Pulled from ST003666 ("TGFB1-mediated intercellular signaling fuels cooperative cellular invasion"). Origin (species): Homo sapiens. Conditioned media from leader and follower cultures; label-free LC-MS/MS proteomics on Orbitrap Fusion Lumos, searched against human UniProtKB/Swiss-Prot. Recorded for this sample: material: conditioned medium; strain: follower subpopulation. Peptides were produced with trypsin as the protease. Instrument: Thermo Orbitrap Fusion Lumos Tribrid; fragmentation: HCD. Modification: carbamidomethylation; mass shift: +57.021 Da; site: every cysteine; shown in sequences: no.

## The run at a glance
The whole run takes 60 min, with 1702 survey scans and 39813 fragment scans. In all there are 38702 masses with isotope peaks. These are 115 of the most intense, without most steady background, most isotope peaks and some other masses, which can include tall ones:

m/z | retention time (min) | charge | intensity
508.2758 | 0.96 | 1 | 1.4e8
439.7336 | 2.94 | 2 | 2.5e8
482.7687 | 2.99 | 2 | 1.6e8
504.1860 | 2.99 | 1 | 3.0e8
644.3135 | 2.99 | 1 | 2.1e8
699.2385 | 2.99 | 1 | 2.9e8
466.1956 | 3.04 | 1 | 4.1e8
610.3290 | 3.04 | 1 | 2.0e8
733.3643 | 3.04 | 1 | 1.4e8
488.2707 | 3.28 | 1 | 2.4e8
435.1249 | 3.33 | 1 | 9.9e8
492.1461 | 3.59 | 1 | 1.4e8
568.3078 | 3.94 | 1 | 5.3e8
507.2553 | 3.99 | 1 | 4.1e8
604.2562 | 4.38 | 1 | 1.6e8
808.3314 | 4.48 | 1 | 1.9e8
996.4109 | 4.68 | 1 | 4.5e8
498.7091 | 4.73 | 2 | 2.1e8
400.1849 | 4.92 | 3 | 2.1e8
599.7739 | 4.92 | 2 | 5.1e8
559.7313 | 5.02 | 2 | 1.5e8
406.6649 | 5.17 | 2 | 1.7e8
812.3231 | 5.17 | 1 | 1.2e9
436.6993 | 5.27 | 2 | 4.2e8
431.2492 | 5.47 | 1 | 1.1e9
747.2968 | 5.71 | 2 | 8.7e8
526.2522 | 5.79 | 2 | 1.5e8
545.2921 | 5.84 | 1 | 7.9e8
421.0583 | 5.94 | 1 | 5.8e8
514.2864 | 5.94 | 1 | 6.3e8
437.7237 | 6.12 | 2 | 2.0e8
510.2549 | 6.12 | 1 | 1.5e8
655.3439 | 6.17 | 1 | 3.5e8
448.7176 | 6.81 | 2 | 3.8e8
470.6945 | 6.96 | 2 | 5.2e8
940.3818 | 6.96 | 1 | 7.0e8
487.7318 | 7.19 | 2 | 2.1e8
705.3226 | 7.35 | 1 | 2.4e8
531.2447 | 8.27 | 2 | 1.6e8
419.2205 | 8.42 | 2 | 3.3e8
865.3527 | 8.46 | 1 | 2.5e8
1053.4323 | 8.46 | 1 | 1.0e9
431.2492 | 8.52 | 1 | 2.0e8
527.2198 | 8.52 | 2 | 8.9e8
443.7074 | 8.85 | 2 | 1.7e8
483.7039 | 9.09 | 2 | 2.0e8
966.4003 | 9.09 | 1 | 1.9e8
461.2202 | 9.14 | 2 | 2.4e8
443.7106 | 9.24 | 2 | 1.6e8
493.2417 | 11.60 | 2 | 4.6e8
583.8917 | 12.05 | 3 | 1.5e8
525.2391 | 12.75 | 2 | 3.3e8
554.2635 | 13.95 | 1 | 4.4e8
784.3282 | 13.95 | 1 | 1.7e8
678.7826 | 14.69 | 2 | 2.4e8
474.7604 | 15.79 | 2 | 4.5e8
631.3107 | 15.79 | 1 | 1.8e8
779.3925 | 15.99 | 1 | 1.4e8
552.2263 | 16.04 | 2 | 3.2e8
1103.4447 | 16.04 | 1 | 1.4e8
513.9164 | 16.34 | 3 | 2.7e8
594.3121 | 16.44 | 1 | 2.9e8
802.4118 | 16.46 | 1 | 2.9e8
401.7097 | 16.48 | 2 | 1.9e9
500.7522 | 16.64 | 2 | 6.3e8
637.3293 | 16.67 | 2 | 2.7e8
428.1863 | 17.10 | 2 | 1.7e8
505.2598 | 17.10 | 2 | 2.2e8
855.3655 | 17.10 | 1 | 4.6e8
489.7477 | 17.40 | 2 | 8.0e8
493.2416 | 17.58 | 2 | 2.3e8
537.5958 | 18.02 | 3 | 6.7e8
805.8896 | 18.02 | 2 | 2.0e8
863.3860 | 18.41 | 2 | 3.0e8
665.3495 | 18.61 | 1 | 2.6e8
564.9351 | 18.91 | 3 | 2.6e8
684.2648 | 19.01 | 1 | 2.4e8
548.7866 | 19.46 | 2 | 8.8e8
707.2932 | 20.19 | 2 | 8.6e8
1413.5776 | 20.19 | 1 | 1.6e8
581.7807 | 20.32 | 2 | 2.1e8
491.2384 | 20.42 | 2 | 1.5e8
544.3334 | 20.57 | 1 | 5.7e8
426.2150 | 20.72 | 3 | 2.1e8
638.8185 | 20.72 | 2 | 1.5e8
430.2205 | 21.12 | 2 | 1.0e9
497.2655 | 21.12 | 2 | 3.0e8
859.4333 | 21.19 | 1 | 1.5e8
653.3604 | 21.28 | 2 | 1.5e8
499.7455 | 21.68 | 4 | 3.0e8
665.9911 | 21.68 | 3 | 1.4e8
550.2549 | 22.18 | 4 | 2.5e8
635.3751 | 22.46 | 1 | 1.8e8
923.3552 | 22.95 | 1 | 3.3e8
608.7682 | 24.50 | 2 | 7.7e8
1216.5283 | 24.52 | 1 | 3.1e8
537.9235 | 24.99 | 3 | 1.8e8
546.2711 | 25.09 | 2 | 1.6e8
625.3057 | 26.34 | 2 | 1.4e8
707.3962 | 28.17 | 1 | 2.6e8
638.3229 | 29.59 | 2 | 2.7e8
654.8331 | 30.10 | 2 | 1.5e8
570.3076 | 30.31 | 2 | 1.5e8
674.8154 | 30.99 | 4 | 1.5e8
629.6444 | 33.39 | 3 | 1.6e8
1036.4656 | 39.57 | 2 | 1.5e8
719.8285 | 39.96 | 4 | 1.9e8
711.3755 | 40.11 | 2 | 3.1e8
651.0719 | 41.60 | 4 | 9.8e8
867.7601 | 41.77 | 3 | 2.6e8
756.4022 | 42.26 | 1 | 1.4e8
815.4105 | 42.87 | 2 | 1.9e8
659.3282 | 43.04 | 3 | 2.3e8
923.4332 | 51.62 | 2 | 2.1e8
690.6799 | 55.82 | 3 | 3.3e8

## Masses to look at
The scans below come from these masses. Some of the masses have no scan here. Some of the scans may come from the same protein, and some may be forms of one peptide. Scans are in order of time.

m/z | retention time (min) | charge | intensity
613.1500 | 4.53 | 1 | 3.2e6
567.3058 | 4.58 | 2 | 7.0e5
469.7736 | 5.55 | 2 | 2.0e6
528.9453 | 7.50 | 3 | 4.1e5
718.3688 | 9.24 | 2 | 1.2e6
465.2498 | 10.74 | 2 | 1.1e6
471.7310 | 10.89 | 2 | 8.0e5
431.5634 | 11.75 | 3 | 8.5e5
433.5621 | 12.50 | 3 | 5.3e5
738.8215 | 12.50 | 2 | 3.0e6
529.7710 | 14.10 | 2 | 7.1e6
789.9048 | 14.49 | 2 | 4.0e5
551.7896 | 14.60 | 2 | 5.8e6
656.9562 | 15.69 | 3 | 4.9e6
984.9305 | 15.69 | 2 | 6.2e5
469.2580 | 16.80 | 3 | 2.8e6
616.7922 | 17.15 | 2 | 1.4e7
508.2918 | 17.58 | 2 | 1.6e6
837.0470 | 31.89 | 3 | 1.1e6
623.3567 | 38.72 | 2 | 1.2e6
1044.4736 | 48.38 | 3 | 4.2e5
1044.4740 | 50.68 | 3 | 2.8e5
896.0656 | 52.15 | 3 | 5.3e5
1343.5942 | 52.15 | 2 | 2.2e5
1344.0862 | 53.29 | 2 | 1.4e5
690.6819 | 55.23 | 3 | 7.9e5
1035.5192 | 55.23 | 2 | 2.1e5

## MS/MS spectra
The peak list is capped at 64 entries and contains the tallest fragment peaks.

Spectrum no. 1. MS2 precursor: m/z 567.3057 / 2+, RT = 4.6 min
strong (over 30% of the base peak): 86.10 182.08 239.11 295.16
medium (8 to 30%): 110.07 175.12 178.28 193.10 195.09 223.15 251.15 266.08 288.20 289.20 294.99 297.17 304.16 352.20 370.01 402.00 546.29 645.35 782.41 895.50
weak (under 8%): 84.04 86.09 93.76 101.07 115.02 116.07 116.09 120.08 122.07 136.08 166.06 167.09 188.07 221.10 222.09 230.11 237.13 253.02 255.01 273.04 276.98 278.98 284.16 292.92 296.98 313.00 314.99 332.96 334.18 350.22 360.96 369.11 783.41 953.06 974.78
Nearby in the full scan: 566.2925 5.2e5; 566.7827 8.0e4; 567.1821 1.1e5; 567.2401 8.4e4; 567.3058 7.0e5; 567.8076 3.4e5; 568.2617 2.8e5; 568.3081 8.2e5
Annotated peaks: 175.12 [y1], 304.16 [y2], 546.29 [y4], 645.35 [y5], 782.41 [y6], 895.50 [y7], 239.11 [b2], 352.20 [b3], 221.10 [b2-H2O], 334.18 [b3-H2O], 350.22 [LHV internal], 84.04 [immonium E-H2O], 86.10 [immonium L/I], 110.07 [immonium H]
Top hit: THLHVIEER, confident

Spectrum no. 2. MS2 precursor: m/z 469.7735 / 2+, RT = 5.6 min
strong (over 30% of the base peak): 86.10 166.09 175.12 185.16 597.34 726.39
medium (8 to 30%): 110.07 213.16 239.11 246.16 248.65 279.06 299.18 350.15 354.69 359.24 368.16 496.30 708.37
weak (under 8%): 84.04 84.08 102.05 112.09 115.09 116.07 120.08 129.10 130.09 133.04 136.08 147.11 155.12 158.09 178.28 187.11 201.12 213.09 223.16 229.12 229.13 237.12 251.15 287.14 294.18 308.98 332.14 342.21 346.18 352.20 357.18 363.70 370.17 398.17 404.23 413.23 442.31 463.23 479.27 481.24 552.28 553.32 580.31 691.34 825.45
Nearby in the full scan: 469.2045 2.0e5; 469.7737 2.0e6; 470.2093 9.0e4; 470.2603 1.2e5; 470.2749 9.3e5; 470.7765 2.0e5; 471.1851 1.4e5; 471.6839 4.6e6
Annotated peaks: 175.12 [y1], 246.16 [y2], 359.24 [y3], 496.30 [y4], 248.65 [y4++], 597.34 [y5], 299.18 [y5++], 726.39 [y6], 363.70 [y6++], 825.45 [y7], 413.23 [y7++], 213.16 [b2], 580.31 [b5], 158.09 [y1-NH3], 229.13 [y2-NH3], 708.37 [y6-H2O], 354.69 [y6-H2O++], 404.23 [y7-H2O++], 185.16 [a2], 223.16 [HL-CO internal], 239.11 [TH internal], 251.15 [HL internal], 350.15 [ETH-H2O internal], 352.20 [THL internal], 368.16 [ETH internal], 481.24 [ETHL internal], 84.04 [immonium E-H2O], 86.10 [immonium L/I], 102.05 [immonium E], 110.07 [immonium H], 112.09 [immonium R-NH3]
Top hit: LVETHLAR, confident

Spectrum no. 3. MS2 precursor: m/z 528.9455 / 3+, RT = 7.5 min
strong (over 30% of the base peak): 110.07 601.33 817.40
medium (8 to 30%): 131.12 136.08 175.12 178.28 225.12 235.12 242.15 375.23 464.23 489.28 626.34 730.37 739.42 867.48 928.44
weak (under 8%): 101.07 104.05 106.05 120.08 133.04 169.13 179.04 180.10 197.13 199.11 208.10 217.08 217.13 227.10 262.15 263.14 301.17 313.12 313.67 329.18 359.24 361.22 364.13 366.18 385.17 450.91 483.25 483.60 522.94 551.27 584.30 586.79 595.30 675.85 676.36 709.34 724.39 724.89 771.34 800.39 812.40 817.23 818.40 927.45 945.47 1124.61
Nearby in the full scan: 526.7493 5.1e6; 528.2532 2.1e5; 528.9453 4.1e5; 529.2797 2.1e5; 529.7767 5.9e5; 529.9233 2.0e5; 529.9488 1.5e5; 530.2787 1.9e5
Annotated peaks: 175.12 [y1], 262.15 [y2], 361.22 [y3], 489.28 [y4], 626.34 [y5], 313.67 [y5++], 739.42 [y6], 867.48 [y7], 1124.61 [y10], 675.85 [y12++], 450.91 [y12+++], 724.39 [y13++], 483.25 [y13+++], 235.12 [b2], 522.94 [precursor-H2O+++], 385.17 [PEAS internal], 101.07 [immonium Q], 110.07 [immonium H], 676.36 [y12++ iso1], 724.89 [y13++ iso1]
Top hit: HPPEASVQIHQVSR, confident

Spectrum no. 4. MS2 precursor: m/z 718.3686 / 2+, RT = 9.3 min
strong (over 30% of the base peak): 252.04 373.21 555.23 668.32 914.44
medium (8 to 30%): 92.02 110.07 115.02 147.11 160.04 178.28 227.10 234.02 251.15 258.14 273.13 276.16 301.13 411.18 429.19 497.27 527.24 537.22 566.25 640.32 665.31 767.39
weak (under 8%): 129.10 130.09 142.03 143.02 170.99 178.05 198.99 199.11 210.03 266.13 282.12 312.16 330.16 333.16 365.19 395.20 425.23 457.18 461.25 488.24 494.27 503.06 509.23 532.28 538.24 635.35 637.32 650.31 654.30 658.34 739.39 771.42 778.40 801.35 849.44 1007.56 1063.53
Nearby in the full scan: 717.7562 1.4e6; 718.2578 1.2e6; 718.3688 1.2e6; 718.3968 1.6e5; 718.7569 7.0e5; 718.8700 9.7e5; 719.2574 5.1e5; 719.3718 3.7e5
Annotated peaks: 147.11 [y1], 276.16 [y2], 373.21 [y3], 488.24 [y4], 658.34 [y6], 771.42 [y7], 1007.56 [y9], 301.13 [b2], 429.19 [b3], 566.25 [b4], 665.31 [b5], 778.40 [b6], 849.44 [b7], 1063.53 [b9], 129.10 [y1-H2O], 130.09 [y1-NH3], 258.14 [y2-H2O], 640.32 [y6-H2O], 411.18 [b3-H2O], 273.13 [a2], 637.32 [a5], 312.16 [VDP internal], 365.19 [QHV internal], 110.07 [immonium H]
Top hit: HYQHVLAVDPEK, confident

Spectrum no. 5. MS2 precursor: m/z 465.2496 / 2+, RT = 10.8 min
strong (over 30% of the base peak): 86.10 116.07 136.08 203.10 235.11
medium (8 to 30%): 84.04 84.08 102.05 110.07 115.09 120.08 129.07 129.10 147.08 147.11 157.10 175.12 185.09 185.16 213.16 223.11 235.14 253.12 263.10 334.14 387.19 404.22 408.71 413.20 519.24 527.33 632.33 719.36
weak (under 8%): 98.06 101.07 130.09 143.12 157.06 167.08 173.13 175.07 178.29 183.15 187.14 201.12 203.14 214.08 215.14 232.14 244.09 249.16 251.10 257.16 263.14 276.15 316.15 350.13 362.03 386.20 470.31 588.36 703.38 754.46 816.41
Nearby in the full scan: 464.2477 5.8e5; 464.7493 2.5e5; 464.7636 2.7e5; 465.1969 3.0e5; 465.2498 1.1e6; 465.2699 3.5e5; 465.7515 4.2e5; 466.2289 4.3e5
Annotated peaks: 147.11 [y1], 276.15 [y2], 404.22 [y3], 519.24 [y4], 632.33 [y5], 719.36 [y6], 816.41 [y7], 408.71 [y7++], 129.10 [y1-H2O], 130.09 [y1-NH3], 386.20 [y3-H2O], 387.19 [y3-NH3], 183.15 [a2], 316.15 [SLD internal], 413.20 [PSLD internal], 84.04 [immonium E-H2O], 84.08 [immonium K-NH3], 86.10 [immonium L/I], 101.07 [immonium Q], 102.05 [immonium E]
Top hit: IPSLDQEK, confident

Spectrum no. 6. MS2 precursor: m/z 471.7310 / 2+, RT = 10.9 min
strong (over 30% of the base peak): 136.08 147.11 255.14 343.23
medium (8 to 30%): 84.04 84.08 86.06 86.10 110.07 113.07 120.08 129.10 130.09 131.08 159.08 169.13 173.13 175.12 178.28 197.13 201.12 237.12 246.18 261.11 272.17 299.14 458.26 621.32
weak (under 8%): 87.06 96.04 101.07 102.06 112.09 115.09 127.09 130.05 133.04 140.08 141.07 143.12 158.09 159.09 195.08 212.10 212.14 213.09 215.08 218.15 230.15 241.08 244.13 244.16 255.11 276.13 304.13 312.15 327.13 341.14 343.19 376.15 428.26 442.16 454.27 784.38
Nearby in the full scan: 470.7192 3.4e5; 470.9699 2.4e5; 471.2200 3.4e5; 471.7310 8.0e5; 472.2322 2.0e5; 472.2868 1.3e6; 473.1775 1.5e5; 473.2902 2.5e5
Annotated peaks: 147.11 [y1], 246.18 [y2], 343.23 [y3], 458.26 [y4], 621.32 [y5], 784.38 [y6], 159.08 [b2], 129.10 [y1-H2O], 130.09 [y1-NH3], 141.07 [b2-H2O], 304.13 [b3-H2O], 131.08 [a2], 312.15 [DPV internal], 376.15 [YDP internal], 442.16 [YYD internal], 84.08 [immonium K-NH3], 136.08 [immonium Y]
Top hit: GTYYDPVK, confident

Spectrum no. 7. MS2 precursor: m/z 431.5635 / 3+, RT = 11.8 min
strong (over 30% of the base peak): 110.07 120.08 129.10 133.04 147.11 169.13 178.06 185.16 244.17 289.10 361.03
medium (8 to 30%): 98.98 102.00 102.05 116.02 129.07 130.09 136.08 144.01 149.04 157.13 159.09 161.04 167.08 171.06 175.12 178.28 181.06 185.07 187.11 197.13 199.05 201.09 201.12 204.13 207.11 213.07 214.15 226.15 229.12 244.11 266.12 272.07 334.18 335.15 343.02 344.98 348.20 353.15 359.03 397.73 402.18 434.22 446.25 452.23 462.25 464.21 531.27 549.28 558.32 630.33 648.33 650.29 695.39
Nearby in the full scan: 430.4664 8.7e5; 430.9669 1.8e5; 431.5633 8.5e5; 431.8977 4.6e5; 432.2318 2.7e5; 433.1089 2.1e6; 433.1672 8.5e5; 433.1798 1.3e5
Annotated peaks: 147.11 [y1], 244.17 [y2], 558.32 [y6], 695.39 [y7], 348.20 [y7++], 397.73 [y8++], 446.25 [y9++], 289.10 [b2], 402.18 [b3], 129.10 [y1-H2O], 130.09 [y1-NH3], 226.15 [y2-H2O], 272.07 [b2-NH3], 133.04 [a1], 266.12 [HGA internal], 353.15 [HGAS internal], 462.25 [PVHGA internal], 549.28 [PVHGAS internal], 110.07 [immonium H]
Top hit: CQIPVHGASVPK, confident

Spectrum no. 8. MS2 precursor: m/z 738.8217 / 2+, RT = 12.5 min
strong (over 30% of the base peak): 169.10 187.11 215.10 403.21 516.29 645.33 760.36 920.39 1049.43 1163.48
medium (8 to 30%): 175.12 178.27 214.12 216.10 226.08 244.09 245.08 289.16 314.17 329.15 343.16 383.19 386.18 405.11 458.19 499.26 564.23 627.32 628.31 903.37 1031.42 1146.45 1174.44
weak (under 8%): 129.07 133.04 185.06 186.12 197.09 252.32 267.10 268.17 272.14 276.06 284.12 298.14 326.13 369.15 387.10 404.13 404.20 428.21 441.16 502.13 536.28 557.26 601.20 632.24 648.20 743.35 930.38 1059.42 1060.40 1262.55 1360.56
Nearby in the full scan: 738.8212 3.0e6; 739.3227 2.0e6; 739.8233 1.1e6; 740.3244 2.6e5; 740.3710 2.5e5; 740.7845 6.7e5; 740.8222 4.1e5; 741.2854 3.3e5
Annotated peaks: 175.12 [y1], 289.16 [y2], 403.21 [y3], 516.29 [y4], 645.33 [y5], 760.36 [y6], 920.39 [y7], 1049.43 [y8], 1163.48 [y9], 1262.55 [y10], 215.10 [b2], 314.17 [b3], 428.21 [b4], 557.26 [b5], 272.14 [y2-NH3], 386.18 [y3-NH3], 499.26 [y4-NH3], 627.32 [y5-H2O], 628.31 [y5-NH3], 903.37 [y7-NH3], 1031.42 [y8-H2O], 1146.45 [y9-NH3], 197.09 [b2-H2O], 187.11 [a2], 186.12 [VN-CO internal], 214.12 [VN internal], 216.10 [NE-CO internal], 226.08 [NE-H2O internal], 244.09 [NE internal], 245.08 [DE internal], 276.06 [CD internal], 329.15 [DVN internal], 343.16 [VNE internal], 387.10 [ECD-H2O internal], 405.11 [ECD internal], 458.19 [DVNE internal], 133.04 [immonium C(cam)]
Top hit: VDVNECDELNNR, confident

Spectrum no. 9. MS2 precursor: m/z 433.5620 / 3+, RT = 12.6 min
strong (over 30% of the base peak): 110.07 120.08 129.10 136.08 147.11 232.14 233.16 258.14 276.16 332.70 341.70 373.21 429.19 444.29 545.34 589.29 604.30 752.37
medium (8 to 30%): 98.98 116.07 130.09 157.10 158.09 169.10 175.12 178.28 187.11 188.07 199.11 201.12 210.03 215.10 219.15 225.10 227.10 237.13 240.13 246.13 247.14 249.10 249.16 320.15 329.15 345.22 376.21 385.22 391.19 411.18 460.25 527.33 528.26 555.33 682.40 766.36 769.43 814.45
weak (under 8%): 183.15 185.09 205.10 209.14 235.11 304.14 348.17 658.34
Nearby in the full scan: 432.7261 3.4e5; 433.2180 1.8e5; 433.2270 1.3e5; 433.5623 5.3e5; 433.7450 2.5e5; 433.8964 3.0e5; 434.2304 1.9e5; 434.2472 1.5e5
Relative to scan 4, this peptide measures about 137.06 Da lighter. The peaks in common include that scan's y1, y2, y3 and y6. Shifted by that mass: scan 4's b4 to 429.19 (b3 here), b5 to 528.26 (b4 here).
Annotated peaks: 147.11 [y1], 276.16 [y2], 373.21 [y3], 187.11 [y3++], 658.34 [y6], 429.19 [b3], 528.26 [b4], 129.10 [y1-H2O], 130.09 [y1-NH3], 258.14 [y2-H2O], 411.18 [b3-H2O], 110.07 [immonium H], 136.08 [immonium Y]
Top hit: YQHVLAVDPEK, confident

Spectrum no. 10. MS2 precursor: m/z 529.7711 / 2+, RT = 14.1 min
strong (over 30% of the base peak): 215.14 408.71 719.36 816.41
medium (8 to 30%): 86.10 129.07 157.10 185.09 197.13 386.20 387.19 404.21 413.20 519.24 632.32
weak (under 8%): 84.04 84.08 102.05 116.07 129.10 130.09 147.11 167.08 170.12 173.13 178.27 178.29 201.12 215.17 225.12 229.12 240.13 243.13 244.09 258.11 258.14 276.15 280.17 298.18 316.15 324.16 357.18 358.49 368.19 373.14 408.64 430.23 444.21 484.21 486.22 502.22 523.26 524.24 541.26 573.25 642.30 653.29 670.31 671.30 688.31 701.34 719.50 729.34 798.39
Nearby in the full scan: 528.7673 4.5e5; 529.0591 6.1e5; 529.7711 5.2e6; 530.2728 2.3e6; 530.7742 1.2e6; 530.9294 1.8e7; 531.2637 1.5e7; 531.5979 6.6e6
Against scan 5, this peptide measures about 129.04 Da heavier. Recurring here: that scan's y1, y2, y3, y4, y5, y6, y7 and y7++.
Annotated peaks: 147.11 [y1], 276.15 [y2], 404.21 [y3], 519.24 [y4], 632.32 [y5], 719.36 [y6], 816.41 [y7], 408.71 [y7++], 243.13 [b2], 129.10 [y1-H2O], 130.09 [y1-NH3], 258.14 [y2-H2O], 386.20 [y3-H2O], 387.19 [y3-NH3], 701.34 [y6-H2O], 798.39 [y7-H2O], 225.12 [b2-H2O], 102.05 [a1], 215.14 [a2], 157.10 [PS-CO internal], 167.08 [PS-H2O internal], 173.13 [SL-CO internal], 185.09 [PS internal], 201.12 [SL internal], 229.12 [LD internal], 244.09 [DQ internal], 258.11 [QE internal], 280.17 [IPS-H2O internal], 298.18 [IPS internal], 316.15 [SLD internal], 357.18 [LDQ internal], 373.14 [DQE internal], 413.20 [PSLD internal], 444.21 [SLDQ internal], 486.22 [LDQE internal], 541.26 [PSLDQ internal], 670.31 [PSLDQE internal], 84.04 [immonium E-H2O], 84.08 [immonium K-NH3], 86.10 [immonium L/I]
Top hit: EIPSLDQEK, confident

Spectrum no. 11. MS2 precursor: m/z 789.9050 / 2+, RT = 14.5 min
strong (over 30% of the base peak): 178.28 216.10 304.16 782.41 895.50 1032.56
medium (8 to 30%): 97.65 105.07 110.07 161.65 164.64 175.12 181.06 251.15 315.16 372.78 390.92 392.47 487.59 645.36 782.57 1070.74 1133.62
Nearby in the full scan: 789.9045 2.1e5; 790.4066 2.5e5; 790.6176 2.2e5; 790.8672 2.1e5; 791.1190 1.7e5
Compared with scan 1, the neutral mass is about 445.20 Da heavier. Recurring here: scan 1's y1, y2, y5, y6 and y7.
Annotated peaks: 175.12 [y1], 304.16 [y2], 645.36 [y5], 782.41 [y6], 895.50 [y7], 1032.56 [y8], 1133.62 [y9], 216.10 [b2], 315.16 [b3], 251.15 [HL internal], 110.07 [immonium H]
Top hit: SQVMTHLHVIEER, confident

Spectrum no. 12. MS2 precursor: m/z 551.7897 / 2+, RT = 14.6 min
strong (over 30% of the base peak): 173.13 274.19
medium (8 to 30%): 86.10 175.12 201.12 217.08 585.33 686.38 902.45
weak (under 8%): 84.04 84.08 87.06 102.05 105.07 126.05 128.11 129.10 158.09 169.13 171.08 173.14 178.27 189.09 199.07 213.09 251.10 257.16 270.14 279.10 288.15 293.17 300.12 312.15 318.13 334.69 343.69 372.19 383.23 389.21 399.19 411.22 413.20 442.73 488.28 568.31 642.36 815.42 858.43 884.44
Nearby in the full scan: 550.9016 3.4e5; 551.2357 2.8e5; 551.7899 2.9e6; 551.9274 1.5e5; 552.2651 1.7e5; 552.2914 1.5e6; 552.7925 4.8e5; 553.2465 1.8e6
Annotated peaks: 175.12 [y1], 274.19 [y2], 389.21 [y3], 488.28 [y4], 585.33 [y5], 293.17 [y5++], 686.38 [y6], 343.69 [y6++], 815.42 [y7], 902.45 [y8], 201.12 [b2], 288.15 [b3], 158.09 [y1-NH3], 257.16 [y2-NH3], 372.19 [y3-NH3], 568.31 [y5-NH3], 334.69 [y6-H2O++], 884.44 [y8-H2O], 442.73 [y8-H2O++], 270.14 [b3-H2O], 399.19 [b4-H2O], 173.13 [a2], 189.09 [SE-CO internal], 199.07 [SE-H2O internal], 217.08 [SE internal], 300.12 [SET-H2O internal], 312.15 [PVD internal], 318.13 [SET internal], 411.22 [PVDV internal], 413.20 [TPVD internal], 84.04 [immonium E-H2O], 86.10 [immonium L/I], 102.05 [immonium E]
Top hit: SISETPVDVR, confident

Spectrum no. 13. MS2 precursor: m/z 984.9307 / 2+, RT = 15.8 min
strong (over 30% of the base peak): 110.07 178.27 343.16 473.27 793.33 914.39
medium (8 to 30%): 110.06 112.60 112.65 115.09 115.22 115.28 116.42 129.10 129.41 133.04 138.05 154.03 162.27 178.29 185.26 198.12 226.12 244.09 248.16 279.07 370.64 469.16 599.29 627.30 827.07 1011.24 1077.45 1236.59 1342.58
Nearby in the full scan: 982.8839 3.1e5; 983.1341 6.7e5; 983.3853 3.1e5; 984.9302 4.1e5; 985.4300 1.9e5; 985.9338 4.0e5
Annotated peaks: 248.16 [y2], 473.27 [y4], 793.33 [y6], 1342.58 [y11], 343.16 [b3], 627.30 [b5], 914.39 [b8], 1077.45 [b9], 129.10 [y1-H2O], 599.29 [a5], 198.12 [PQ-CO internal], 226.12 [PQ internal], 244.09 [DQ internal], 110.07 [immonium H], 133.04 [immonium C(cam)]
Top hit: VDQFHGTEYVCCPQTK, probable

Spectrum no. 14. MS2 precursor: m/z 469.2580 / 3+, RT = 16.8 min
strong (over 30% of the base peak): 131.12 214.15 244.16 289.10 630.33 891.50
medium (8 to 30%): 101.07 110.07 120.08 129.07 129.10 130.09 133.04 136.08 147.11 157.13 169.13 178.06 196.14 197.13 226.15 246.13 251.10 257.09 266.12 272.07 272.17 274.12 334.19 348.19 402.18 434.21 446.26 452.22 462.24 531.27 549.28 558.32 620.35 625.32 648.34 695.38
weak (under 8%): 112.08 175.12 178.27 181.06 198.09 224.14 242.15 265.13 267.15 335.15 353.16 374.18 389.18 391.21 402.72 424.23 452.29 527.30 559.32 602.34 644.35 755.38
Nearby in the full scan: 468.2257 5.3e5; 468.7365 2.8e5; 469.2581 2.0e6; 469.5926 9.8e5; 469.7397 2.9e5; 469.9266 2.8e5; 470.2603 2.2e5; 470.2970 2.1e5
Compared with scan 7, the neutral mass is about 113.08 Da heavier. Shared peaks include scan 7's y1, y2, y6, y7, y7++ and y9++. Shifted by that mass: scan 7's b2 to 402.18 (b3 here).
Annotated peaks: 147.11 [y1], 244.16 [y2], 558.32 [y6], 695.38 [y7], 348.19 [y7++], 891.50 [y9], 446.26 [y9++], 274.12 [b2], 402.18 [b3], 630.33 [b12++], 129.10 [y1-H2O], 130.09 [y1-NH3], 226.15 [y2-H2O], 242.15 [y5-H2O++], 246.13 [a2], 374.18 [a3], 266.12 [HGA internal], 334.19 [PVH internal], 353.16 [HGAS internal], 391.21 [PVHG internal], 462.24 [PVHGA internal], 549.28 [PVHGAS internal], 101.07 [immonium Q], 110.07 [immonium H], 133.04 [immonium C(cam)]
Top hit: LCQIPVHGASVPK, confident

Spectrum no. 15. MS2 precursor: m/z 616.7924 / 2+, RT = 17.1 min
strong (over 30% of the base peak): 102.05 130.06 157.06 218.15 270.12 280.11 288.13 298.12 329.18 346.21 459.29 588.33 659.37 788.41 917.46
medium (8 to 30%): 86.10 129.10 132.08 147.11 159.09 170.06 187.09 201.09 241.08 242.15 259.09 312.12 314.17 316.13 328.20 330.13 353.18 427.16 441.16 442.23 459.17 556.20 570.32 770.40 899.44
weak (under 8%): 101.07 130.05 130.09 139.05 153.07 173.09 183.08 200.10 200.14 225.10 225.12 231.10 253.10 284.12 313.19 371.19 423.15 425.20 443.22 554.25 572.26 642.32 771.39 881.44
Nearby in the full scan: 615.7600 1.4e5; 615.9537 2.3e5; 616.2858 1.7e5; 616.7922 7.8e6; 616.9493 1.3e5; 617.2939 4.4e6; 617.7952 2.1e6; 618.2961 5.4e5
Annotated peaks: 147.11 [y1], 218.15 [y2], 346.21 [y3], 459.29 [y4], 588.33 [y5], 659.37 [y6], 788.41 [y7], 917.46 [y8], 316.13 [b2], 129.10 [y1-H2O], 130.09 [y1-NH3], 200.14 [y2-H2O], 328.20 [y3-H2O], 329.18 [y3-NH3], 570.32 [y5-H2O], 770.40 [y7-H2O], 771.39 [y7-NH3], 899.44 [y8-H2O], 298.12 [b2-H2O], 427.16 [b3-H2O], 556.20 [b4-H2O], 102.05 [a1], 288.13 [a2], 173.09 [EA-CO internal], 183.08 [EA-H2O internal], 200.10 [QA internal], 201.09 [EA internal], 231.10 [EE-CO internal], 241.08 [EE-H2O internal], 242.15 [LQ internal], 259.09 [EE internal], 312.12 [EEA-H2O internal], 313.19 [LQA internal], 314.17 [AEL internal], 330.13 [EEA internal], 353.18 [ELQ-H2O internal], 371.19 [ELQ internal], 442.23 [AELQ internal], 443.22 [EAEL internal], 459.17 [EEAE internal], 86.10 [immonium L/I], 101.07 [immonium Q], 159.09 [immonium W]
Top hit: EWEEAELQAK, confident

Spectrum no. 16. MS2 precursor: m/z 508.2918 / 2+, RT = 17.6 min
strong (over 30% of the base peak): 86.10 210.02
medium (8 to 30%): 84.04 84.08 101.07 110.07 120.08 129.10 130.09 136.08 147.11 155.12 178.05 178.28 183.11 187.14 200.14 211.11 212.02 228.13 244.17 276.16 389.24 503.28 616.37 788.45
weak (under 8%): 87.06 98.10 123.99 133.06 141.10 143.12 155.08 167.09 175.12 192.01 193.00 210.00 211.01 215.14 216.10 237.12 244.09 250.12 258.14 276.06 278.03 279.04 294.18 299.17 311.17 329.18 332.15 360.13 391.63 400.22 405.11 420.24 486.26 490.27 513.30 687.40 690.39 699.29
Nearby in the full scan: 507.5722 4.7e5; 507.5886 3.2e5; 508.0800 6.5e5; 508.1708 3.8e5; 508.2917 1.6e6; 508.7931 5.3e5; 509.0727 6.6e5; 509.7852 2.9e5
Annotated peaks: 147.11 [y1], 276.16 [y2], 389.24 [y3], 503.28 [y4], 616.37 [y5], 687.40 [y6], 788.45 [y7], 228.13 [b2], 329.18 [b3], 400.22 [b4], 513.30 [b5], 129.10 [y1-H2O], 130.09 [y1-NH3], 258.14 [y2-H2O], 486.26 [y4-NH3], 211.11 [b2-NH3], 311.17 [b3-H2O], 200.14 [a2], 299.17 [ALN internal], 84.04 [immonium E-H2O], 84.08 [immonium K-NH3], 86.10 [immonium L/I], 87.06 [immonium N]
Top hit: LNTALNLEK, confident

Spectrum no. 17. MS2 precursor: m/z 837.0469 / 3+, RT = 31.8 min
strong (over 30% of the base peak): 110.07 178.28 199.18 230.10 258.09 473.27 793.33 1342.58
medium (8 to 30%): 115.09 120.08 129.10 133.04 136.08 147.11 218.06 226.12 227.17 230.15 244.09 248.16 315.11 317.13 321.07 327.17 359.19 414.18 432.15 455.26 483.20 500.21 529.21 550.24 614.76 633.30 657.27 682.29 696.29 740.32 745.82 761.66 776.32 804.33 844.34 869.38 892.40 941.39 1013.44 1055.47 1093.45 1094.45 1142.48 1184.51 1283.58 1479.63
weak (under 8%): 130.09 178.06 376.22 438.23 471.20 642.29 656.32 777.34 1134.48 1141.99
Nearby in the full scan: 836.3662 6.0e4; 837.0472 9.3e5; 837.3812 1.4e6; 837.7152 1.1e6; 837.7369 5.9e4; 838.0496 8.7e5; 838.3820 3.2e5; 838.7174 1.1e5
Compared with scan 13, this peptide measures about 540.27 Da heavier. The peaks in common include that scan's y2, y4, y6 and y11.
Annotated peaks: 147.11 [y1], 248.16 [y2], 376.22 [y3], 473.27 [y4], 633.30 [y5], 793.33 [y6], 892.40 [y7], 1055.47 [y8], 1184.51 [y9], 1342.58 [y11], 1479.63 [y12], 740.32 [y12++], 1013.44 [y17++], 1093.45 [y18++], 1141.99 [y19++], 761.66 [y19+++], 227.17 [b2], 129.10 [y1-H2O], 130.09 [y1-NH3], 230.15 [y2-H2O], 359.19 [y3-NH3], 455.26 [y4-H2O], 869.38 [y14-NH3++], 199.18 [a2], 218.06 [CG internal], 226.12 [PQ internal], 230.10 [PC-CO internal], 244.09 [DQ internal], 258.09 [PC internal], 315.11 [PCG internal], 317.13 [CGV internal], 321.07 [CC internal], 327.17 [PQT internal], 414.18 [PCGV internal], 432.15 [CGVD internal], 529.21 [PCGVD internal], 657.27 [PCGVDQ internal], 110.07 [immonium H], 120.08 [immonium F], 133.04 [immonium C(cam)], 136.08 [immonium Y]
Top hit: LLPCGVDQFHGTEYVCCPQTK, confident

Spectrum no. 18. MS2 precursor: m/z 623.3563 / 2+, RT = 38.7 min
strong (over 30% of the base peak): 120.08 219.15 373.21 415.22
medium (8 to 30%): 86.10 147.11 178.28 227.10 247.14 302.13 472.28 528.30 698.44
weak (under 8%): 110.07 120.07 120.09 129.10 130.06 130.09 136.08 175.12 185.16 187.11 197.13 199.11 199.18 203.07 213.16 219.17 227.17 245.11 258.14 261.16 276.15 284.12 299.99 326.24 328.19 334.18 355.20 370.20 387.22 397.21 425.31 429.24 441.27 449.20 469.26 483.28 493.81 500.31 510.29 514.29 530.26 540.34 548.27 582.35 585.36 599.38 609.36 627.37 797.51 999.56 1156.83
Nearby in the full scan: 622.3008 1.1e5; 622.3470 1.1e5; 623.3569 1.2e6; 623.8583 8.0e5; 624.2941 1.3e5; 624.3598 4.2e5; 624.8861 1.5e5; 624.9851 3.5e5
Annotated peaks: 147.11 [y1], 276.15 [y2], 373.21 [y3], 472.28 [y4], 585.36 [y5], 698.44 [y6], 797.51 [y7], 999.56 [y9], 247.14 [b2], 334.18 [b3], 449.20 [b4], 548.27 [b5], 129.10 [y1-H2O], 130.09 [y1-NH3], 258.14 [y2-H2O], 355.20 [y3-H2O], 530.26 [b5-H2O], 219.15 [a2], 185.16 [VL-CO internal], 187.11 [VS internal], 197.13 [VP internal], 199.11 [PE-CO internal], 199.18 [LL-CO internal], 203.07 [SD internal], 213.16 [VL internal], 227.10 [PE internal], 227.17 [LL internal], 284.12 [VSD-H2O internal], 302.13 [VSD internal], 326.24 [VLL internal], 328.19 [DVL internal], 415.22 [SDVL internal], 425.31 [VLLV internal], 441.27 [DVLL internal], 86.10 [immonium L/I], 120.08 [immonium F]
Top hit: FVSDVLLVPEK, confident

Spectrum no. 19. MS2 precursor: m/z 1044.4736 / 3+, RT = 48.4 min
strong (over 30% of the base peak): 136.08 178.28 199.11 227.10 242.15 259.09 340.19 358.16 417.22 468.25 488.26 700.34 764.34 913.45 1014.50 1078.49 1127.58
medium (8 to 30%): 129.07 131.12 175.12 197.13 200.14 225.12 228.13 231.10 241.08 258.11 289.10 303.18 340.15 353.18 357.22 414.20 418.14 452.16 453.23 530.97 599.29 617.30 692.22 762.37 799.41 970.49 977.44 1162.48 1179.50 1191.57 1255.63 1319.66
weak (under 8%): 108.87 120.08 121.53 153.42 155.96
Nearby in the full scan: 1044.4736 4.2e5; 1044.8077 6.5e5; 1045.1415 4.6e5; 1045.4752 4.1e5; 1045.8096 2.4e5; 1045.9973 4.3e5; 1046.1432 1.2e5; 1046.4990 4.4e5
Annotated peaks: 175.12 [y1], 303.18 [y2], 417.22 [y3], 488.26 [y4], 617.30 [y5], 764.34 [y6], 977.44 [y8], 1078.49 [y9], 1191.57 [y10], 1319.66 [y11], 259.09 [b2], 358.16 [b3], 599.29 [b5], 762.37 [b6], 1179.50 [b9], 700.34 [y6-CH4SO], 799.41 [y7-CH4SO], 913.45 [y8-CH4SO], 1014.50 [y9-CH4SO], 1127.58 [y10-CH4SO], 1255.63 [y11-CH4SO], 241.08 [b2-H2O], 340.15 [b3-H2O], 453.23 [b4-H2O], 1162.48 [b9-NH3], 231.10 [a2], 340.19 [PEL internal], 452.16 [QYC internal], 468.25 [PELQ internal], 136.08 [immonium Y]
Top hit: EEVLQYCQEMYPELQITNVM(ox)EANQR, confident

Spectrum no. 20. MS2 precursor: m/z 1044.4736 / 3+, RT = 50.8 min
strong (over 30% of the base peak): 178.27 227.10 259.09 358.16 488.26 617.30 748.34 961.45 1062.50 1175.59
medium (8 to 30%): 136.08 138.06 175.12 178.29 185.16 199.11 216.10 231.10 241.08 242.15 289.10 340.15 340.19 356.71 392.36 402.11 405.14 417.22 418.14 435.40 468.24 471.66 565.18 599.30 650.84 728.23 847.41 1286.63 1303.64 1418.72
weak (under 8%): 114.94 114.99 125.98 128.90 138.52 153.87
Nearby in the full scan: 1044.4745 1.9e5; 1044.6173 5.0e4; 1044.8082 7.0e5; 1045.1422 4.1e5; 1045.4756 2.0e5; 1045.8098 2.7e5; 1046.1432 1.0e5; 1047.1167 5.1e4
The same precursor as scan 19, but 2 min later. A modification may sit on another residue here, which would move the fragments between the two sites. The peaks in common include scan 19's b2, b3, b5, y1, y3, y4 and y5.
Annotated peaks: 175.12 [y1], 417.22 [y3], 488.26 [y4], 617.30 [y5], 748.34 [y6], 847.41 [y7], 961.45 [y8], 1062.50 [y9], 1175.59 [y10], 1303.64 [y11], 259.09 [b2], 358.16 [b3], 599.30 [b5], 241.08 [b2-H2O], 340.15 [b3-H2O], 231.10 [a2], 199.11 [PE-CO internal], 216.10 [TN internal], 227.10 [PE internal], 242.15 [LQ internal], 289.10 [CQ internal], 340.19 [PEL internal], 405.14 [QEM(ox) internal], 418.14 [CQE internal], 468.24 [PELQ internal], 565.18 [CQEM(ox) internal], 136.08 [immonium Y]
Top hit: EEVLQYCQEM(ox)YPELQITNVMEANQR, confident

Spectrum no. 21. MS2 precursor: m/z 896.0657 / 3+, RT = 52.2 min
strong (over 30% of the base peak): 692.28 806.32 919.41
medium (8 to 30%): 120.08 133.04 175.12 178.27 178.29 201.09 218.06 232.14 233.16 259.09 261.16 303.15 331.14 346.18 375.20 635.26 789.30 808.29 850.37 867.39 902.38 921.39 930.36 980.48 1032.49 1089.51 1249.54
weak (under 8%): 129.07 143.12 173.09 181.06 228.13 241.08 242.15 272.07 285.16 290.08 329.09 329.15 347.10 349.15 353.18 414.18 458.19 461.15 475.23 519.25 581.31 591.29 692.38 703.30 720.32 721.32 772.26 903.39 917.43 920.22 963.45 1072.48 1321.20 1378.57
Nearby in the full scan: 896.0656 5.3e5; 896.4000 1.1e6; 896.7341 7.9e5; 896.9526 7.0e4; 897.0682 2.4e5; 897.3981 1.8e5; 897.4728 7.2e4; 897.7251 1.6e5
Annotated peaks: 175.12 [y1], 232.14 [y2], 346.18 [y3], 475.23 [y4], 635.26 [y5], 692.28 [y6], 806.32 [y7], 919.41 [y8], 1032.49 [y9], 1089.51 [y10], 1249.54 [y11], 261.16 [b2], 375.20 [b3], 867.39 [b7], 980.48 [b8], 789.30 [y7-NH3], 902.38 [y8-NH3], 1072.48 [y10-NH3], 591.29 [b5-H2O], 721.32 [b6-NH3], 850.37 [b7-NH3], 963.45 [b8-NH3], 233.16 [a2], 173.09 [AE-CO internal], 201.09 [AE internal], 218.06 [CG internal], 228.13 [LN internal], 241.08 [EE-H2O internal], 242.15 [LQ internal], 259.09 [EE internal], 290.08 [EC internal], 329.09 [ECG-H2O internal], 331.14 [CGI internal], 347.10 [ECG internal], 349.15 [NSF internal], 120.08 [immonium F], 133.04 [immonium C(cam)]
Top hit: FLNSFEELQAEECGILNGCENGR, confident

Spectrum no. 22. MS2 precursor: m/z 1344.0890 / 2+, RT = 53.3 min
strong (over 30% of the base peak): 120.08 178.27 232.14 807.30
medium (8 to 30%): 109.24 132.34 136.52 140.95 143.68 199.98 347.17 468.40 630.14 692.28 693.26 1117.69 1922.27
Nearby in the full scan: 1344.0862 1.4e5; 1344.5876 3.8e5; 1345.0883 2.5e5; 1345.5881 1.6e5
Compared with scan 21, the neutral mass is about 0.99 Da heavier. Shared peaks include scan 21's y2. Shifted by that mass: scan 21's y3 to 347.17, y6 to 693.26, y7 to 807.30.
Annotated peaks: 232.14 [y2], 347.17 [y3], 693.26 [y6], 807.30 [y7], 120.08 [immonium F]
Top hit: FLNSFEELQAEECGILNGCEN(deam)GR, possible

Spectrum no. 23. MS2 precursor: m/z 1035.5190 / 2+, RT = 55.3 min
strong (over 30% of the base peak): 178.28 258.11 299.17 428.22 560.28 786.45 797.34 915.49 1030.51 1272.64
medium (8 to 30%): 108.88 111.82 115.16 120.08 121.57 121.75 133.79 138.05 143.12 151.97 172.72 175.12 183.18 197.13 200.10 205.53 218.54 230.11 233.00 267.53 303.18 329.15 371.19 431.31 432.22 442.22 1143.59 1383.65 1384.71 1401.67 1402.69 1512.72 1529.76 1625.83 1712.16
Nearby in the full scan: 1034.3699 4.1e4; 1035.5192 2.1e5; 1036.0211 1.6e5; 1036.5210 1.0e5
Annotated peaks: 175.12 [y1], 303.18 [y2], 432.22 [y3], 560.28 [y4], 786.45 [y6], 915.49 [y7], 1030.51 [y8], 1143.59 [y9], 1272.64 [y10], 1401.67 [y11], 1529.76 [y12], 299.17 [b3], 428.22 [b4], 1383.65 [y11-H2O], 1512.72 [y12-NH3], 1625.83 [y13-NH3], 143.12 [a2], 200.10 [AQ internal], 230.11 [QE-CO internal], 258.11 [QE internal], 329.15 [AQE internal], 371.19 [QEI internal]
Top hit: VAQEIQEEIDELLQEQR, confident

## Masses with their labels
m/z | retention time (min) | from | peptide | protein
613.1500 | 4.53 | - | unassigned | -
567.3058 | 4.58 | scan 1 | THLHVIEER | APLP2
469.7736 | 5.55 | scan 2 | LVETHLAR | APLP2
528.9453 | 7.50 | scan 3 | HPPEASVQIHQVSR | LTBP1
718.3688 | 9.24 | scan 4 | HYQHVLAVDPEK | APLP2
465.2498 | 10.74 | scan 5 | IPSLDQEK | LTBP1
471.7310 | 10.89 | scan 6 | GTYYDPVK | LTBP1
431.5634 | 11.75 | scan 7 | CQIPVHGASVPK | LTBP1
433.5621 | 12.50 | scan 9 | YQHVLAVDPEK | APLP2
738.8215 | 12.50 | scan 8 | VDVNECDELNNR | LTBP1
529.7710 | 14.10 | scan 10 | EIPSLDQEK | LTBP1
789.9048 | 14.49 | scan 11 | SQVMTHLHVIEER | APLP2
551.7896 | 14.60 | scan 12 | SISETPVDVR | APLP2
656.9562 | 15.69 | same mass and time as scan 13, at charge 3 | VDQFHGTEYVCCPQTK | APLP2
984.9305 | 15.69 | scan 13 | VDQFHGTEYVCCPQTK | APLP2
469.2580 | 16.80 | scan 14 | LCQIPVHGASVPK | LTBP1
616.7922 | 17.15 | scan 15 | EWEEAELQAK | APLP2
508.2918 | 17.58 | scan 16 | LNTALNLEK | LTBP1
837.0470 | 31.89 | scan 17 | LLPCGVDQFHGTEYVCCPQTK | APLP2
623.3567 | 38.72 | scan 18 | FVSDVLLVPEK | APLP2
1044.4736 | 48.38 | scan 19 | EEVLQYCQEMYPELQITNVM(ox)EANQR | APLP2
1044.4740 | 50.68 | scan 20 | EEVLQYCQEM(ox)YPELQITNVMEANQR | APLP2
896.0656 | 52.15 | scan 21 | FLNSFEELQAEECGILNGCENGR | LTBP1
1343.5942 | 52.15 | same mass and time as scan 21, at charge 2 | FLNSFEELQAEECGILNGCENGR | LTBP1
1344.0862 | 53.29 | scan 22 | FLNSFEELQAEECGILNGCEN(deam)GR (uncertain) | LTBP1, if the peptide is right
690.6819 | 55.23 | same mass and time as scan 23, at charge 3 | VAQEIQEEIDELLQEQR | APLP2
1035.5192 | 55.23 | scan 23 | VAQEIQEEIDELLQEQR | APLP2

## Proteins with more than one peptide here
- Scans 1, 2, 4, 9, 11, 12, 13, 15, 17, 18, 19, 20 and 23: 12 peptides of Amyloid beta precursor like protein 2 (APLP2, Q06481). These scans cover residues 85-109, 138-148, 187-207, 411-420, 452-459, 510-521, 527-539, 553-569 and 578-587 of its 763 residues.
- Scans 3, 5, 6, 7, 8, 10, 14, 16 and 21: 9 peptides of Latent-transforming growth factor beta-binding protein 1 (LTBP1, Q14766). These scans cover residues 429-441, 489-502, 807-815, 1455-1462, 1613-1635, 1661-1672 and 1708-1716 of its 1721 residues. Scan 22 may belong here too.